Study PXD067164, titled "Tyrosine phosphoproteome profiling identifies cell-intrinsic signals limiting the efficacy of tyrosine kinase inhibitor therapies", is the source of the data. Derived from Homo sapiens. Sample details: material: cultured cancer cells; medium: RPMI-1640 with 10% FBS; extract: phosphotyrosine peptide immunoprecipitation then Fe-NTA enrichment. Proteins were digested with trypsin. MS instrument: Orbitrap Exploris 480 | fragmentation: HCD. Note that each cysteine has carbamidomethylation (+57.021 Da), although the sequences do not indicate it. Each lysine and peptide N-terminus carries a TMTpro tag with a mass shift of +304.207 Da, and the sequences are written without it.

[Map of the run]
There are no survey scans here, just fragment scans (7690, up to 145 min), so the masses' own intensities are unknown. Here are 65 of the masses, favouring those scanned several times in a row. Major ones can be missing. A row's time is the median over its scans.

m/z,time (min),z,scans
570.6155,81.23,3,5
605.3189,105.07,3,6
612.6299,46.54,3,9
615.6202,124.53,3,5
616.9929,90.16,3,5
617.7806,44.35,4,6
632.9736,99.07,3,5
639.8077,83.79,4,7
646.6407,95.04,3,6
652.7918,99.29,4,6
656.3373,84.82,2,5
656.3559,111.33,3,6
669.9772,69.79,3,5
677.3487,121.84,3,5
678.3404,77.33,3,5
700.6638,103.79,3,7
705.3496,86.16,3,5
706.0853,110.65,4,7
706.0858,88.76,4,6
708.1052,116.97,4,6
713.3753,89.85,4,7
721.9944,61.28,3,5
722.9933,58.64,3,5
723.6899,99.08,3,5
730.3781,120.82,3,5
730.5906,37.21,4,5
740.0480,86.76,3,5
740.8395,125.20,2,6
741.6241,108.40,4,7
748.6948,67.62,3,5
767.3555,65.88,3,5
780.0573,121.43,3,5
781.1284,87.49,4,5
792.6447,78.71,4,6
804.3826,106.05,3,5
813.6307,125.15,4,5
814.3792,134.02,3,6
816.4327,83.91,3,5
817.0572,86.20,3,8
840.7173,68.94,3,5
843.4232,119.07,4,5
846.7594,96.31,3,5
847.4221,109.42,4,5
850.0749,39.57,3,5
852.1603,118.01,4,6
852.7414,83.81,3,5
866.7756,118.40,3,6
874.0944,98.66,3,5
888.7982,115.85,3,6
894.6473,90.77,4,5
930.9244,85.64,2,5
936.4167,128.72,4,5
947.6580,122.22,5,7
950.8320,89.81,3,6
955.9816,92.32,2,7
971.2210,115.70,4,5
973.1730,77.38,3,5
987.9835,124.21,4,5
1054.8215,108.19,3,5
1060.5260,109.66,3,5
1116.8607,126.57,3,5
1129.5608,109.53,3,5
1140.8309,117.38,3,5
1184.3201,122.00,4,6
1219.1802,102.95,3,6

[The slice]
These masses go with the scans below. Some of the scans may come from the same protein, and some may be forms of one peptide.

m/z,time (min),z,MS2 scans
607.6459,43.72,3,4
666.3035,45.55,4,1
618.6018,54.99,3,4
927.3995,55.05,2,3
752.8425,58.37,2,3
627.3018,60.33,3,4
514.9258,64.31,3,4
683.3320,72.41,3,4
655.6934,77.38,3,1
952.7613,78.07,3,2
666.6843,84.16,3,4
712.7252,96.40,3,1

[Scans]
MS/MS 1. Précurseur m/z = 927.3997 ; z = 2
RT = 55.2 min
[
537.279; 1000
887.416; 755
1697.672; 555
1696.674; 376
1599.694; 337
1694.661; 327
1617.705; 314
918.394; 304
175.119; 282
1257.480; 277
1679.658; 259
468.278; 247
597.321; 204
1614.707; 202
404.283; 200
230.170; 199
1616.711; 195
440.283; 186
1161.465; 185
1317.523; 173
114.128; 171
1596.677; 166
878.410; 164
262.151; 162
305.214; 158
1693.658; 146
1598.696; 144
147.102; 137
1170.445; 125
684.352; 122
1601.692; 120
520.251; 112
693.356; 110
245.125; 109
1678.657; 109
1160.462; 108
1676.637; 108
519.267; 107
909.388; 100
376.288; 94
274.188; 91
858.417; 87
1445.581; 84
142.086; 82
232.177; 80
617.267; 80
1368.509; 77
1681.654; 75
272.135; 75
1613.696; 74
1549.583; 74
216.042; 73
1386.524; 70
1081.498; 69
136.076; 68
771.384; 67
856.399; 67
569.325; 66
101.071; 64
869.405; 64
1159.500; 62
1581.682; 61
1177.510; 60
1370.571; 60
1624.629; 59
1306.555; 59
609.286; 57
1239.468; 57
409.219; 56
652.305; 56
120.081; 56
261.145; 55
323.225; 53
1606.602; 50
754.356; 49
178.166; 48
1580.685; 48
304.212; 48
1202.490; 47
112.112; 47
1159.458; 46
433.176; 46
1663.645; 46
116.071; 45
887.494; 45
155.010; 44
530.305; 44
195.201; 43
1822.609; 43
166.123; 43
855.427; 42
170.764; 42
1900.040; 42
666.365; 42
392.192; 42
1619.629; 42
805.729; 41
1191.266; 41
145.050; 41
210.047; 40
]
Fragment ions: y1+ +R (175.119); y2+ +S (262.151); y3+ +F (409.219); y4+ +Q (537.279); y5+ +D (652.305); y9+ (1170.445); y10+ +S (1257.480); y11+ +E (1386.524); b1+ +Y (468.278); b2+ +E (597.321); b3+ +S (684.352); b4+ +S (771.384); b5+ +S (858.417); b7+ +Y(ph)T (1202.490); b8+ +D (1317.523); b9+ +Q (1445.581); y2-NH3+ (245.125); y3-NH3+ (392.192); y4-H2O+ (519.267); y4-NH3+ (520.251); y10-H2O+ (1239.468); y11-H2O+ (1368.509); a1+ (440.283); a2+ (569.325); precursor-H3PO4++ (878.410); precursor-H2O++ (918.394); imm Q (101.071); imm F (120.081); imm Y (136.076); imm Y(ph) (216.042); intact tag (305.214)
Peptide matches:
1. YESSSY(ph)TDQFSR [high]
From: Tight junction protein 1 (TJP1, Q07157)

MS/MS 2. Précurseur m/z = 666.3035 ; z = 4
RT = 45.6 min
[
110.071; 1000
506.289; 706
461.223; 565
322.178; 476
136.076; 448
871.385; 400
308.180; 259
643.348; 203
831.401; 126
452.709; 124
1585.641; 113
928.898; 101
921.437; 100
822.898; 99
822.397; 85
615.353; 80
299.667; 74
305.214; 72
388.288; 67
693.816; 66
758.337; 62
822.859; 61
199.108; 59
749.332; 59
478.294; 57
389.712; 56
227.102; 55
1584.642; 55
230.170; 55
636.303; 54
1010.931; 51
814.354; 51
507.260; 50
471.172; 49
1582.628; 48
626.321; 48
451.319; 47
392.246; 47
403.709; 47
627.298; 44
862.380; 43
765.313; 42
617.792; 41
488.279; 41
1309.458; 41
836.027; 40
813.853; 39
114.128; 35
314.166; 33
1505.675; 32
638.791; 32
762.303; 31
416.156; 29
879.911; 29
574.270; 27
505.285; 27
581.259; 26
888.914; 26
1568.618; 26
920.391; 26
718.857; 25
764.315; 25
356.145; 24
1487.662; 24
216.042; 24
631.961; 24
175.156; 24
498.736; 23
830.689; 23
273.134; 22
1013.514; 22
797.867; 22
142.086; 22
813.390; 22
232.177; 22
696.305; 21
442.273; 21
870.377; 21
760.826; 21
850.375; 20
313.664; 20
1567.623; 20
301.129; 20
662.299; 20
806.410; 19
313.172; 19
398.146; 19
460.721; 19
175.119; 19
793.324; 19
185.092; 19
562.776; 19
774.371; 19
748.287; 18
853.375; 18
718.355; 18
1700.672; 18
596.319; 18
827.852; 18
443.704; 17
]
Fragment ions: y1+ +K (451.319); y4+ +YY(ph)R (1013.514); y4++ (507.260); y6++ +EE (636.303); y7++ +D (693.816); y8++ +E (758.337); y9++ +E (822.859); y10++ +P (871.385); y10+++ (581.259); y11++ +D (928.898); b1+ +S (392.246); b2+ +N (506.289); b3+ +H (643.348); b3++ (322.178); b4+ +Y (806.410); b4++ (403.709); b5+ +D (921.437); b5++ (461.223); b7++ +PE (574.270); b8++ +E (638.791); b9++ +D (696.305); b10++ +E (760.826); y5-H2O++ (562.776); y6-H2O++ (627.298); y8-H2O++ (749.332); y9-H2O++ (813.853); y10-H2O++ (862.380); y11-NH3++ (920.391); b2-H2O+ (488.279); b3-NH3+ (626.321); b3-H2O++ (313.172); b3-NH3++ (313.664); b5-NH3++ (452.709); a2+ (478.294); a3+ (615.353); internal PE-CO (199.108); internal PE (227.102); internal HY-CO (273.134); internal HY (301.129); internal PEE (356.145); internal HYD (416.156); internal DPEE (471.172); imm H (110.071); imm Y (136.076); imm Y(ph) (216.042); intact tag (305.214); y9-H2O++ 13C (814.354)
Peptide matches:
1. SNHYDPEEDEEYY(ph)RK [low]
2. SNHYDPEEDEEY(ph)YRK [very low]
The doubt is over which residue is modified.
From: Tight junction protein 1 (TJP1, Q07157)

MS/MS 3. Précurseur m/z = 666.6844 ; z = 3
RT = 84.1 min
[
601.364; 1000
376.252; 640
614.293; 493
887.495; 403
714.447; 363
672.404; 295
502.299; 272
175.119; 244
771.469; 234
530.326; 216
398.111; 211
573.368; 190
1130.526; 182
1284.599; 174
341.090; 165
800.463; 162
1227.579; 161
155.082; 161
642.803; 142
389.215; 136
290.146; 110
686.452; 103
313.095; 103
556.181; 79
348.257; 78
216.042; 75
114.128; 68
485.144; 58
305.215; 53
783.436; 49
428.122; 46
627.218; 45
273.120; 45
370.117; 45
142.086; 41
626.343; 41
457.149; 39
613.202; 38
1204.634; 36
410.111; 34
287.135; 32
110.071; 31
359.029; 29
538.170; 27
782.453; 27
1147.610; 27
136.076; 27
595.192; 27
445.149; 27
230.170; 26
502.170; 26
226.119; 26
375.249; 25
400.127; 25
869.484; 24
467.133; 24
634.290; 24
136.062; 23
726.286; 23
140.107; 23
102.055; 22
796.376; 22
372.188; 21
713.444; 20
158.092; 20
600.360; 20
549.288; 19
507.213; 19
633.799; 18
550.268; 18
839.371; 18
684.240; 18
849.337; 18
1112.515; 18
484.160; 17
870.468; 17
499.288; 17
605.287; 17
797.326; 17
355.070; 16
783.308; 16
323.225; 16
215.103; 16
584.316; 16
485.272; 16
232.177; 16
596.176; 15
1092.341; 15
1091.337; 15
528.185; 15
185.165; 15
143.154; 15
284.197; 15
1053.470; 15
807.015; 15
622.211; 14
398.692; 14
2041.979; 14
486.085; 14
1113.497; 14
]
Fragment ions: y1+ +R (175.119); y2+ +D (290.146); y3+ +V (389.215); y4+ +L (502.299); y6+ +AV (672.404); y7+ +Q (800.463); y8+ +S (887.495); y9+ +Y(ph) (1130.526); y10+ +P (1227.579); y10++ (614.293); y11+ +G (1284.599); y11++ (642.803); b1+ +A (376.252); b3+ +PG (530.326); b4+ +A (601.364); b5+ +I (714.447); b6+ +G (771.469); y1-NH3+ (158.092); y2-NH3+ (273.120); y3-NH3+ (372.188); y4-NH3+ (485.272); y7-H2O+ (782.453); y7-NH3+ (783.436); y8-H2O+ (869.484); y8-NH3+ (870.468); y9-H2O+ (1112.515); y9-NH3+ (1113.497); y10-H2O++ (605.287); y11-H2O++ (633.799); y11-NH3++ (634.290); a1+ (348.257); a4+ (573.368); a5+ (686.452); internal PG (155.082); internal VD (215.103); internal PGA (226.119); internal AVL (284.197); internal SQA (287.135); internal PY(ph)-CO (313.095); internal PY(ph) (341.090); internal GPY(ph) (398.111); internal PY(ph)S-H2O (410.111); internal PY(ph)S (428.122); internal GPY(ph)S (485.144); internal PY(ph)SQ (556.181); internal PY(ph)SQA (627.218); internal PY(ph)SQAV (726.286); imm Y (136.076); imm Y(ph) (216.042); intact tag (305.215)
Peptide matches:
1. APGAIGPY(ph)SQAVLVDR [high]
From: 2-iminobutanoate/2-iminopropanoate deaminase (RIDA, P52758)

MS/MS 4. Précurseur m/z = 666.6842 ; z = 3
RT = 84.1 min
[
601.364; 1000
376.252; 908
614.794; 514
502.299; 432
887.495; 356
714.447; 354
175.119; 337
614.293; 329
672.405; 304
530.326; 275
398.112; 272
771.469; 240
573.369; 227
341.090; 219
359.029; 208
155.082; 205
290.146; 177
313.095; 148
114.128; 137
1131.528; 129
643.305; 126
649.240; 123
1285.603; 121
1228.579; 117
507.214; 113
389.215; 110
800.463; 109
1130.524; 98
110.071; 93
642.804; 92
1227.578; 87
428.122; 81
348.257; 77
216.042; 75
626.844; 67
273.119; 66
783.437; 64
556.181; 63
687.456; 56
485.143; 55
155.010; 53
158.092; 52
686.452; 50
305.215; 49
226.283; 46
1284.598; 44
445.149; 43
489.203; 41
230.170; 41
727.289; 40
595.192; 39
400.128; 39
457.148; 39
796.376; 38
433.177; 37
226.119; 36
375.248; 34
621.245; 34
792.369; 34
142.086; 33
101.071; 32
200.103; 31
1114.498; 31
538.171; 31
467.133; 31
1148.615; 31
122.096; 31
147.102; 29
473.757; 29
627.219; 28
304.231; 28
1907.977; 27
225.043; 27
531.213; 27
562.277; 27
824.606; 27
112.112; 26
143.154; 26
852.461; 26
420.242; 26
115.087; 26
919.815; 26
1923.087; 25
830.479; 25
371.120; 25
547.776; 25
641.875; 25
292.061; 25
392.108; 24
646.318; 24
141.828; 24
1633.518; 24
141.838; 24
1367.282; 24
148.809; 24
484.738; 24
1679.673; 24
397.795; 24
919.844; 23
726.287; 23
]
Same precursor as scan 3 and at about the same time. Recurring here: that scan's y6+, y7+, y8+, y9+, y10+, y10++, y11+ and y11++.
Fragment ions: y1+ +R (175.119); y2+ +D (290.146); y3+ +V (389.215); y4+ +L (502.299); y6+ +AV (672.405); y7+ +Q (800.463); y8+ +S (887.495); y9+ +Y(ph) (1130.524); y10+ +P (1227.578); y10++ (614.293); y11+ +G (1284.598); y11++ (642.804); b1+ +A (376.252); b3+ +PG (530.326); b4+ +A (601.364); b5+ +I (714.447); b6+ +G (771.469); y1-NH3+ (158.092); y2-NH3+ (273.119); y7-NH3+ (783.437); a1+ (348.257); a4+ (573.369); a5+ (686.452); internal PG (155.082); internal QA (200.103); internal PGA (226.119); internal PY(ph)-CO (313.095); internal PY(ph) (341.090); internal GPY(ph) (398.112); internal PY(ph)S (428.122); internal GPY(ph)S (485.143); internal PY(ph)SQ (556.181); internal PY(ph)SQA (627.219); internal PY(ph)SQAV (726.287); imm Q (101.071); imm Y(ph) (216.042); intact tag (305.215); y11++ 13C (643.305); y9+ 13C (1131.528); y10+ 13C (1228.579)
Peptide matches:
1. APGAIGPY(ph)SQAVLVDR [high]
From: 2-iminobutanoate/2-iminopropanoate deaminase (RIDA, P52758)

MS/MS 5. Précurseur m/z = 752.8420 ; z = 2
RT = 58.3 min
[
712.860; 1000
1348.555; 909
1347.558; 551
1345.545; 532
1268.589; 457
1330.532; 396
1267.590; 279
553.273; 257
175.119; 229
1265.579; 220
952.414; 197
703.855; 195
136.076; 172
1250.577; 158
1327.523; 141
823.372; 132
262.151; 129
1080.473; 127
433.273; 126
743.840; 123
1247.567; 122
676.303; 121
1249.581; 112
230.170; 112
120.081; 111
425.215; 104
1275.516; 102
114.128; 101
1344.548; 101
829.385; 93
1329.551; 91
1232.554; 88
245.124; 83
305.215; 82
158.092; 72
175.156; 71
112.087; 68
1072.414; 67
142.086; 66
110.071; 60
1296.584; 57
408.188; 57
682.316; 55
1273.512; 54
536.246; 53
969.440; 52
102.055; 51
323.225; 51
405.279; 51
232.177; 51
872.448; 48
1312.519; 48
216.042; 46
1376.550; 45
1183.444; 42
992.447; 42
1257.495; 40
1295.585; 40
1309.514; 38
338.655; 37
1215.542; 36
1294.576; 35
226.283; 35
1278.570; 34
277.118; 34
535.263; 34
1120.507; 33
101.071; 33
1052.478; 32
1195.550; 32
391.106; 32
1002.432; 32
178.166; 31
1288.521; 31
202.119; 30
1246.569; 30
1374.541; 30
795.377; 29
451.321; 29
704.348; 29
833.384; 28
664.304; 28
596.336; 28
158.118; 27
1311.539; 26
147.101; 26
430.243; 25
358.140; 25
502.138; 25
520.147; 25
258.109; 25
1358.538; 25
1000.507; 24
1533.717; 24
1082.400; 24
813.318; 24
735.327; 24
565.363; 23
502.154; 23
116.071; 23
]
Fragment ions: y1+ +R (175.119); y2+ +S (262.151); y3+ +Y (425.215); y4+ +Q (553.273); y5+ +E (682.316); y6+ +F (829.385); y7+ +Y(ph) (1072.414); b1+ +Q (433.273); b2+ +Y(ph) (676.303); b3+ +F (823.372); b4+ +E (952.414); b5+ +Q (1080.473); y1-NH3+ (158.092); y2-NH3+ (245.124); y3-NH3+ (408.188); y4-H2O+ (535.263); y4-NH3+ (536.246); y5-H2O+ (664.304); a1+ (405.279); a3+ (795.377); a5+ (1052.478); precursor-H3PO4++ (703.855); precursor-H2O++ (743.840); internal Y(ph)FE-H2O (502.138); internal Y(ph)FE (520.147); imm Q (101.071); imm E (102.055); imm R-NH3 (112.087); imm F (120.081); imm Y (136.076); imm Y(ph) (216.042); intact tag (305.215)
Peptide matches:
1. QY(ph)FEQYSR [high]
From: Tight junction protein 1 (TJP1, Q07157)

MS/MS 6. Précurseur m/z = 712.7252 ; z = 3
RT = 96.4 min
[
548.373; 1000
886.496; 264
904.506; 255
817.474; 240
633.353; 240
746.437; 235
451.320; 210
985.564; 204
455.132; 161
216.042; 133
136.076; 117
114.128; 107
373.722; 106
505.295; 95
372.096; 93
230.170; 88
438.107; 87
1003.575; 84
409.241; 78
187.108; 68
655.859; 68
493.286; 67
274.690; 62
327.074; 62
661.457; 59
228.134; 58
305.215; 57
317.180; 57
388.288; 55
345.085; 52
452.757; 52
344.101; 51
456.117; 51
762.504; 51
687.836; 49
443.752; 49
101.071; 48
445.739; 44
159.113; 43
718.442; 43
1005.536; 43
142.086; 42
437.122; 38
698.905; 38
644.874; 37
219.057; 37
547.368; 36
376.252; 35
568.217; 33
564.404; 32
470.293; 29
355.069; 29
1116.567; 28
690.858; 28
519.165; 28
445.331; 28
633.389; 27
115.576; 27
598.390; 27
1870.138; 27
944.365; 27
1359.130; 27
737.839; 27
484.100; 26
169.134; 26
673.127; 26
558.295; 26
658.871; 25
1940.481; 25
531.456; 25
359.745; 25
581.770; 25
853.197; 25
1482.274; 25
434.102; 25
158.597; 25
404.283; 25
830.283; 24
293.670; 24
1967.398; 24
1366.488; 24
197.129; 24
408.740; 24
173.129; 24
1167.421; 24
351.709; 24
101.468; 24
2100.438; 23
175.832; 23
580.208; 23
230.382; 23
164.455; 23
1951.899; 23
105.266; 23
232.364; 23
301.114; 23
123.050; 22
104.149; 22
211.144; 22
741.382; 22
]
Fragment ions: y1+ +K (451.320); y2+ +P (548.373); y2++ (274.690); y3+ +L (661.457); y4+ +T (762.504); y5+ +Y(ph) (1005.536); b1+ +A (376.252); b2+ +E (505.295); b3+ +Q (633.353); b4+ +L (746.437); b5+ +A (817.474); b6+ +S (904.506); b7+ +V (1003.575); y6-NH3+ (1116.567); y6-H2O++ (558.295); b6-H2O+ (886.496); b7-H2O+ (985.564); a4+ (718.442); internal SV-CO (159.113); internal SV (187.108); internal LP (211.144); internal VQ (228.134); internal Y(ph)T-H2O (327.074); internal QY(ph)-CO (344.101); internal Y(ph)T (345.085); internal QY(ph) (372.096); imm Q (101.071); imm Y (136.076); imm Y(ph) (216.042); intact tag (305.215)
Peptide matches:
1. AEQLASVQY(ph)TLPK [high]
From: Tight junction protein 1 (TJP1, Q07157)

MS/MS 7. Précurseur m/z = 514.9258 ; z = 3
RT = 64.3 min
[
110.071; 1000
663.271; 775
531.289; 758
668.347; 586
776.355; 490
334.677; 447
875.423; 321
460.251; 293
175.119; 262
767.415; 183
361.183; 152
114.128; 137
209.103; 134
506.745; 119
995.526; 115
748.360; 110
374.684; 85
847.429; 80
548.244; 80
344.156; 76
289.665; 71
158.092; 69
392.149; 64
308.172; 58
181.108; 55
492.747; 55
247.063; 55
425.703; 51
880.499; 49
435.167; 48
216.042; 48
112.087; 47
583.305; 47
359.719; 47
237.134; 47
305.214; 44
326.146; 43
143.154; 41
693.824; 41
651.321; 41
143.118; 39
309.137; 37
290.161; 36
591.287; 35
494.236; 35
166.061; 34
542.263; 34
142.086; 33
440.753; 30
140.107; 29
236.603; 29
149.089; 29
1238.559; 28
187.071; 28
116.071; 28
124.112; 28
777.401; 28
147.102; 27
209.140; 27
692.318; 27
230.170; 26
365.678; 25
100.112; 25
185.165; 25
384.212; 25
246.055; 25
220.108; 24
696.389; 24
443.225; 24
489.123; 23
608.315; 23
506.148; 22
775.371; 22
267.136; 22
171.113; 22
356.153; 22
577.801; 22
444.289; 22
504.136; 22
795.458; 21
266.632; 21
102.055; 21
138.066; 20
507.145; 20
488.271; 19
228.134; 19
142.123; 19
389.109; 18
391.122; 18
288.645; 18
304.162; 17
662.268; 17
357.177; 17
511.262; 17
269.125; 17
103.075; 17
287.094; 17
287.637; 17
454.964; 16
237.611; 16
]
Fragment ions: y1+ +R (175.119); y2+ +E (304.162); y3+ +G (361.183); y4+ +V (460.251); y5+ +A (531.289); y6+ +H (668.347); y6++ (334.677); y7+ +V (767.415); y7++ (384.212); y8+ +I (880.499); y8++ (440.753); y9+ +D (995.526); b1+ +Y(ph) (548.244); b2+ +D (663.271); b3+ +I (776.355); b4+ +V (875.423); b5++ +H (506.745); b6++ +A (542.263); y1-NH3+ (158.092); y3-NH3+ (344.156); y4-NH3+ (443.225); y6-NH3+ (651.321); a3+ (748.360); a4+ (847.429); internal AV-CO (143.118); internal AV (171.113); internal HA-CO (181.108); internal GE (187.071); internal HA (209.103); internal VH-CO (209.140); internal AVG (228.134); internal VH (237.134); internal VHA (308.172); internal AVGE (357.177); imm E (102.055); imm H (110.071); imm R-NH3 (112.087); imm Y(ph) (216.042); intact tag (305.214)
Peptide matches:
1. Y(ph)DIVHAVGER [high]
From: Uncharacterized protein KIAA1671 (KIAA1671, Q9BY89)

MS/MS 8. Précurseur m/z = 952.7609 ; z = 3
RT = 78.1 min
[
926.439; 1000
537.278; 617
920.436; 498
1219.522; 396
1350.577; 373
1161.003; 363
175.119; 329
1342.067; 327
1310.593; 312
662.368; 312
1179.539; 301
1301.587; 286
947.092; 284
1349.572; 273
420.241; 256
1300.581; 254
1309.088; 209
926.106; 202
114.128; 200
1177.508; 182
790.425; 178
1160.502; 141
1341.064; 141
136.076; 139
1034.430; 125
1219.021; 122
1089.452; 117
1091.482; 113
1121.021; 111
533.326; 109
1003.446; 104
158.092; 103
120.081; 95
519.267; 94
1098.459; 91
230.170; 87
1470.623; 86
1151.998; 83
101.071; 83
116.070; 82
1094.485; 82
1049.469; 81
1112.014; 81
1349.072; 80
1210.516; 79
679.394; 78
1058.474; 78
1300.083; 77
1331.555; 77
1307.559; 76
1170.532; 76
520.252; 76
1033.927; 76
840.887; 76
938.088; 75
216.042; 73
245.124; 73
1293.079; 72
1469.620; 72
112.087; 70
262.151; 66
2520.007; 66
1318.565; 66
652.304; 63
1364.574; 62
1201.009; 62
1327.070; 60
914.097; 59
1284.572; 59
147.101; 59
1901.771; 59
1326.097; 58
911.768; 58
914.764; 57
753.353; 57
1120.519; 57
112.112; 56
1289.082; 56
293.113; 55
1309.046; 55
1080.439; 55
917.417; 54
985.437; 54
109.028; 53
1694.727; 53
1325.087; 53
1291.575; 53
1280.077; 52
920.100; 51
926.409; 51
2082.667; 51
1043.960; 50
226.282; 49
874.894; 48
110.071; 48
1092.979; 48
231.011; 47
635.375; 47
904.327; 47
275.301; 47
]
Relative to scan 1, this peptide measures about 1002.48 Da heavier. Shared peaks include scan 1's y1+, y2+, y4+ and y5+.
Fragment ions: y1+ +R (175.119); y2+ +S (262.151); y4+ +QF (537.278); y5+ +D (652.304); y6+ +T (753.353); y8+ +SY (1003.446); y10+ +SS (1177.508); y12+ +YE (1469.620); y16++ (1033.927); y19++ +LEQ (1219.021); b1+ +D (420.241); b2+ +L (533.326); b3+ +E (662.368); b4+ +Q (790.425); b16++ (1160.502); y1-NH3+ (158.092); y2-NH3+ (245.124); y4-H2O+ (519.267); y4-NH3+ (520.252); y8-H2O+ (985.437); y17-NH3++ (1089.452); y19-NH3++ (1210.516); b11-H2O++ (874.894); b14-NH3++ (1043.960); b15-NH3++ (1094.485); b16-NH3++ (1151.998); precursor-H3PO4+++ (920.100); precursor-NH3+++ (947.092); imm Q (101.071); imm R-NH3 (112.087); imm F (120.081); imm Y (136.076); imm Y(ph) (216.042); y16++ 13C (1034.430); b16++ 13C (1161.003); y12+ 13C (1470.623)
Peptide matches:
1. DLEQPTY(ph)RYESSSYTDQFSR [fairly high]
2. DLEQPTYRY(ph)ESSSYTDQFSR [very low]
The doubt is over which residue is modified.
From: Tight junction protein 1 (TJP1, Q07157)

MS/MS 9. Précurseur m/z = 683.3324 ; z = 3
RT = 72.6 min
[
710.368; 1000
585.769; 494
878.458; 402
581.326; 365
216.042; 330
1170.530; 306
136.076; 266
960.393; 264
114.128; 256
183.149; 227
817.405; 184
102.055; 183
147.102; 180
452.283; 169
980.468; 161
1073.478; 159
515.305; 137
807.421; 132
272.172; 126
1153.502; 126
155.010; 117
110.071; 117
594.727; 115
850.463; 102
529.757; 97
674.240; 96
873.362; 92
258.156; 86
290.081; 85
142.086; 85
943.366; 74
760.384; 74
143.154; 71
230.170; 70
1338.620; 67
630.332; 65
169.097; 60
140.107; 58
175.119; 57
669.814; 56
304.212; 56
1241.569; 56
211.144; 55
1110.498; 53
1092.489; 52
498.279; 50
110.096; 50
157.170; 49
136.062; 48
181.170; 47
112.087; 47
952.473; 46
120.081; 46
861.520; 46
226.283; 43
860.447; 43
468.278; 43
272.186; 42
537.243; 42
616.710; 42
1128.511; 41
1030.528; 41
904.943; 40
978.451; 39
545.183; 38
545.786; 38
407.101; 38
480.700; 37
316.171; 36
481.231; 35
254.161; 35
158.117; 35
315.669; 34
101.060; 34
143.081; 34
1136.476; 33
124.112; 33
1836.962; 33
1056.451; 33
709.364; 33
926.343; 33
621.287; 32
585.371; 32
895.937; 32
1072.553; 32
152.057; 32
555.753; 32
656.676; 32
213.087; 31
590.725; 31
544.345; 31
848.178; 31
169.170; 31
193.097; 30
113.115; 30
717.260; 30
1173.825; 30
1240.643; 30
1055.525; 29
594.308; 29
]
Fragment ions: y1+ +R (175.119); y2+ +P (272.172); y4+ +SR (515.305); y4++ (258.156); y5+ +D (630.332); y5++ (315.669); y6+ +Y(ph) (873.362); y7+ +S (960.393); y7++ (480.700); y8+ +L (1073.478); y8++ (537.243); y9+ +P (1170.530); y9++ (585.769); y10+ +A (1241.569); y10++ (621.287); y11+ +P (1338.620); y11++ (669.814); b1+ +F (452.283); b2+ +E (581.326); b3+ +E (710.368); b4+ +P (807.421); b5+ +A (878.458); y2-H2O+ (254.161); y4-NH3+ (498.279); y7-NH3+ (943.366); y8-NH3+ (1056.451); y9-NH3+ (1153.502); b5-H2O+ (860.447); a5+ (850.463); internal PA (169.097); internal PL-CO (183.149); internal PL (211.144); imm E (102.055); imm R-NH3 (112.087); imm F (120.081); imm Y (136.076); imm Y(ph) (216.042)
Peptide matches:
1. FEEPAPLSY(ph)DSRPR [high]
From: Tight junction protein 1 (TJP1, Q07157)

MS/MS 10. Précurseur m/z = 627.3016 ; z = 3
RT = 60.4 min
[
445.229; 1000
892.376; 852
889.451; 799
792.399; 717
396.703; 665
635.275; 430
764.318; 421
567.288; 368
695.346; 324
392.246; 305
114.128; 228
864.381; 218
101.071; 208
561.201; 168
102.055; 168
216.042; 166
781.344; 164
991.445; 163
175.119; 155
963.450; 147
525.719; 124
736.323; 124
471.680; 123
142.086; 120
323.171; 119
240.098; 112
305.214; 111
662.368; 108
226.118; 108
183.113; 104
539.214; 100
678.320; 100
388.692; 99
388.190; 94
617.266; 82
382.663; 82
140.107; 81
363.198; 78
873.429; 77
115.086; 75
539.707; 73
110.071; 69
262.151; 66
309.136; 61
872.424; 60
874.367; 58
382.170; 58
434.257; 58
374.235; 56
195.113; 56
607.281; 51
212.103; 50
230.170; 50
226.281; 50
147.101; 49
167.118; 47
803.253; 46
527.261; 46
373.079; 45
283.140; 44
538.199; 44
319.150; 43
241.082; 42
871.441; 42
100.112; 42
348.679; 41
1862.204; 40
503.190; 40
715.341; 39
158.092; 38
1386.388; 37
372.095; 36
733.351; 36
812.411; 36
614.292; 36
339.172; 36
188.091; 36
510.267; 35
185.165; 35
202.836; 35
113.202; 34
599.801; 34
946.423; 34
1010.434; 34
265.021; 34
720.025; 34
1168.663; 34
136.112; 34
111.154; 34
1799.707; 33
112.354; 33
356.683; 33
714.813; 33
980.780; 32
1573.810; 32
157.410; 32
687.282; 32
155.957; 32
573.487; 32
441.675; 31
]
Fragment ions: y1+ +R (175.119); y2+ +S (262.151); y3+ +T (363.198); y4+ +F (510.267); y5+ +G (567.288); y6+ +Q (695.346); y7+ +P (792.399); y7++ (396.703); y8+ +P (889.451); y8++ (445.229); b1+ +S (392.246); b2+ +Y(ph) (635.275); b3+ +E (764.318); b4+ +Q (892.376); b5+ +V (991.445); y1-NH3+ (158.092); y6-NH3+ (678.320); y6-H2O++ (339.172); y7-NH3++ (388.190); y8-H2O+ (871.441); y8-NH3+ (872.424); b2-H2O+ (617.266); b4-H2O+ (874.367); a2+ (607.281); a3+ (736.323); a4+ (864.381); a5+ (963.450); internal PP-CO (167.118); internal PP (195.113); internal PQ (226.118); internal PQG (283.140); internal PPQ (323.171); internal Y(ph)E (373.079); internal PPQGF (527.261); imm Q (101.071); imm E (102.055); imm Y(ph) (216.042); intact tag (305.214)
Peptide matches:
1. SY(ph)EQVPPQGFTSR [high]
From: Tight junction protein 1 (TJP1, Q07157)

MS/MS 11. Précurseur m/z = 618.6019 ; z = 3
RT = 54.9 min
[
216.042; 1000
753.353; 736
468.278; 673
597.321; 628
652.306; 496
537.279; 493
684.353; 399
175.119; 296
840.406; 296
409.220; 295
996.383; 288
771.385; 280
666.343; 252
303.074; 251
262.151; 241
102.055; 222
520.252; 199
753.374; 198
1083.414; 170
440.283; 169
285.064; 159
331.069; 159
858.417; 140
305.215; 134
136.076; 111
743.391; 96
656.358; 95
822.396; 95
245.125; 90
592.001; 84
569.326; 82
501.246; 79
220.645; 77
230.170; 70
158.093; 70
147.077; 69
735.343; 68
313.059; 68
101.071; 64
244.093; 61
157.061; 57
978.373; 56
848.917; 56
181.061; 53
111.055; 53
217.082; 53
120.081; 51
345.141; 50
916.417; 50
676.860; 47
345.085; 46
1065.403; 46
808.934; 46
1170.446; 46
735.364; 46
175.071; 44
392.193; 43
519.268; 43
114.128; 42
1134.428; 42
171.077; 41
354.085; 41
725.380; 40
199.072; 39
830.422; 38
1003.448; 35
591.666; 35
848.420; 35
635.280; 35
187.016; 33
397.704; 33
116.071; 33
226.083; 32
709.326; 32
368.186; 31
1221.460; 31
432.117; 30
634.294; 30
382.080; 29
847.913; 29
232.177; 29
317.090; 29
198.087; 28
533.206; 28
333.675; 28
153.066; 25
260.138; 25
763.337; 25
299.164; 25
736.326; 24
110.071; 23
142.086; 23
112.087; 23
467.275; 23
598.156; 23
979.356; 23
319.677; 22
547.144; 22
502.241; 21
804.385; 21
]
Same neutral mass as scan 1, in a different charge state and at about the same time. Recurring here: that scan's b4+, b5+, y1+, y2+, y3+, y4+, y5+ and y9+.
Fragment ions: y1+ +R (175.119); y2+ +S (262.151); y3+ +F (409.220); y4+ +Q (537.279); y5+ +D (652.306); y6+ +T (753.353); y7+ +Y(ph) (996.383); y8+ +S (1083.414); y9+ +S (1170.446); b1+ +Y (468.278); b2+ +E (597.321); b3+ +S (684.353); b4+ +S (771.385); b5+ +S (858.417); y1-NH3+ (158.093); y2-NH3+ (245.125); y3-NH3+ (392.193); y4-H2O+ (519.268); y4-NH3+ (520.252); y4-H2O++ (260.138); y5-H2O+ (634.294); y5-NH3+ (635.280); y6-H2O+ (735.343); y6-NH3+ (736.326); y7-H2O+ (978.373); y7-NH3+ (979.356); y8-H2O+ (1065.403); y8-H2O++ (533.206); b3-H2O+ (666.343); b4-H2O+ (753.374); b5-H2O+ (840.406); a1+ (440.283); a2+ (569.326); a3+ (656.358); a4+ (743.391); a5+ (830.422); internal SS-CO (147.077); internal SS-H2O (157.061); internal SS (175.071); internal ES-H2O (199.072); internal ES (217.082); internal DQ (244.093); internal SY(ph)-CO (303.074); internal SY(ph)-H2O (313.059); internal Y(ph)T-CO (317.090); internal SY(ph) (331.069); internal Y(ph)T (345.085); internal TDQ (345.141); internal SY(ph)T (432.117); internal SY(ph)TD (547.144); imm Q (101.071); imm E (102.055); imm R-NH3 (112.087); imm F (120.081); imm Y (136.076); imm Y(ph) (216.042); intact tag (305.215)
Peptide matches:
1. YESSSY(ph)TDQFSR [high]
From: Tight junction protein 1 (TJP1, Q07157)

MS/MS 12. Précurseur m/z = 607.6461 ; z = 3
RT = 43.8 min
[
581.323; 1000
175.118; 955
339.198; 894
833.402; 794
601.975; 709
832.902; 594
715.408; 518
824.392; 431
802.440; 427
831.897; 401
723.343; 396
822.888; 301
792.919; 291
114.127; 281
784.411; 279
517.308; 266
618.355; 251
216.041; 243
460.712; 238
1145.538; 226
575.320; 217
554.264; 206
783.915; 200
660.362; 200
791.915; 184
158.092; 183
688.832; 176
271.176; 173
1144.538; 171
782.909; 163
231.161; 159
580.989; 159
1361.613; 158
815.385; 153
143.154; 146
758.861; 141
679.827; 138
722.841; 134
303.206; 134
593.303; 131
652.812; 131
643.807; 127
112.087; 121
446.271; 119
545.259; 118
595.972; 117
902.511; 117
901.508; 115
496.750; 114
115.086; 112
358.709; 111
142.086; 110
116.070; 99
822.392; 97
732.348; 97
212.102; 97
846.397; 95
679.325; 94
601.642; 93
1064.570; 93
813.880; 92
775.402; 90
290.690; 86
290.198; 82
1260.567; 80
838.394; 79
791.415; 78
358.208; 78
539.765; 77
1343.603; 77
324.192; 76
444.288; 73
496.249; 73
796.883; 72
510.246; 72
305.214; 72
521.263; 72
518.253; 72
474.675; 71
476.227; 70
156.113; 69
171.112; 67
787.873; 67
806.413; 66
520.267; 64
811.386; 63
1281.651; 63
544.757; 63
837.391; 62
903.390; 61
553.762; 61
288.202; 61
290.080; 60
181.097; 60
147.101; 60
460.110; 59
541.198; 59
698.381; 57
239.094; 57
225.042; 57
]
Fragment ions: y1+ +R (175.118); y2+ +L (288.202); y4+ +SA (446.271); y5+ +A (517.308); y6+ +T (618.355); y7+ +P (715.408); y7++ (358.208); y8+ +S (802.440); y9+ +V (901.508); y10+ +Y(ph) (1144.538); b1++ +R (231.161); b3++ +TD (339.198); b4++ +Y(ph) (460.712); b5++ +V (510.246); b6++ +S (553.762); b8++ +PT (652.812); y1-NH3+ (158.092); y2-NH3+ (271.176); y7-NH3+ (698.381); b3-NH3+ (660.362); b4-NH3+ (903.390); b6-H2O++ (544.757); b8-H2O++ (643.807); b9-H2O++ (679.325); b10-H2O++ (722.841); precursor-H2O+++ (601.642); internal TDY(ph) (460.110); imm R-NH3 (112.087); imm Y(ph) (216.041); intact tag (305.214); b9-H2O++ 13C (679.827); y9+ 13C (902.511); y10+ 13C (1145.538)
Peptide matches:
1. RTDY(ph)VSPTASALR [high]
From: Uncharacterized protein KIAA1671 (KIAA1671, Q9BY89)

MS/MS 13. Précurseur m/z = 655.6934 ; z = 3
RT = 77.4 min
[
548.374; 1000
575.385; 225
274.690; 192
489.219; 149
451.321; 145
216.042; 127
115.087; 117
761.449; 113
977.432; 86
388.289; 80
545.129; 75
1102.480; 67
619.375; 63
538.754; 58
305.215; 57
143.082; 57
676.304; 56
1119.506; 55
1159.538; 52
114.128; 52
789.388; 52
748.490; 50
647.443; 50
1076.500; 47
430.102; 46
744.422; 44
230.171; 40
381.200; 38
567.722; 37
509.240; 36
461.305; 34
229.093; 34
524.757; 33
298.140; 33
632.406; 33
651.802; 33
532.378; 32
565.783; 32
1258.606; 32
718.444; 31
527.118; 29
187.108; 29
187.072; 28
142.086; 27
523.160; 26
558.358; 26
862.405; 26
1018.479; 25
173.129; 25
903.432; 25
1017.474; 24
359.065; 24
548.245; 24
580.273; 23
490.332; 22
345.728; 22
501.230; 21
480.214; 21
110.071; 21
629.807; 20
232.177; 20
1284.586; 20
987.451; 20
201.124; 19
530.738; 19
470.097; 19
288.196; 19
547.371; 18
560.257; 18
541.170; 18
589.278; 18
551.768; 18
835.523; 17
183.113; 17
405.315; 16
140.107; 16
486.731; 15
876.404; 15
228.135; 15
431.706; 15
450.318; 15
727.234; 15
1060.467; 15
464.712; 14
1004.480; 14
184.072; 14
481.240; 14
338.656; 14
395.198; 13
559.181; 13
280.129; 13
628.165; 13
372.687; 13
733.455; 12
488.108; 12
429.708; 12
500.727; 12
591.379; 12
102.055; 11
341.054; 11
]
Fragment ions: y1+ +K (451.321); y2+ +P (548.374); y2++ (274.690); y3+ +V (647.443); y4+ +T (748.490); y5+ +S (835.523); b1+ +Y(ph) (548.245); b2+ +Q (676.304); b3+ +I (789.388); b4+ +N (903.432); b5+ +N (1017.474); imm Y(ph) (216.042); intact tag (305.215); b5+ 13C (1018.479)
Peptide matches:
1. Y(ph)QINNISTVPK [high]
From: Tight junction protein 1 (TJP1, Q07157)

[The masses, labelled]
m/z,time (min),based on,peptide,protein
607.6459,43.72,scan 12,RTDY(ph)VSPTASALR,KIAA1671
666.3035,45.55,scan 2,SNHYDPEEDEEYY(ph)RK (site uncertain),TJP1
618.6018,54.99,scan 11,YESSSY(ph)TDQFSR,TJP1
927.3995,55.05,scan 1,YESSSY(ph)TDQFSR,TJP1
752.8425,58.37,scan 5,QY(ph)FEQYSR,TJP1
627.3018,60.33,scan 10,SY(ph)EQVPPQGFTSR,TJP1
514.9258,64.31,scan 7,Y(ph)DIVHAVGER,KIAA1671
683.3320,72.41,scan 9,FEEPAPLSY(ph)DSRPR,TJP1
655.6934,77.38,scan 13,Y(ph)QINNISTVPK,TJP1
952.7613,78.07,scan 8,DLEQPTY(ph)RYESSSYTDQFSR (site uncertain),TJP1
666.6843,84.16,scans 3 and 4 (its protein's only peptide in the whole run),APGAIGPY(ph)SQAVLVDR,RIDA (rests on one peptide)
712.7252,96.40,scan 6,AEQLASVQY(ph)TLPK,TJP1

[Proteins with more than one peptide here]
- Scans 1, 2, 5, 6, 8, 9, 10, 11 and 13: 8 peptides of Tight junction protein 1 (TJP1, Q07157). These scans cover residues 580-592, 1053-1072, 1132-1145, 1190-1210, 1343-1357 and 1602-1612 of its 1748 residues.
- Scans 7 and 12: 2 peptides of Uncharacterized protein KIAA1671 (KIAA1671, Q9BY89). These scans cover residues 733-742 and 976-988 of its 1806 residues.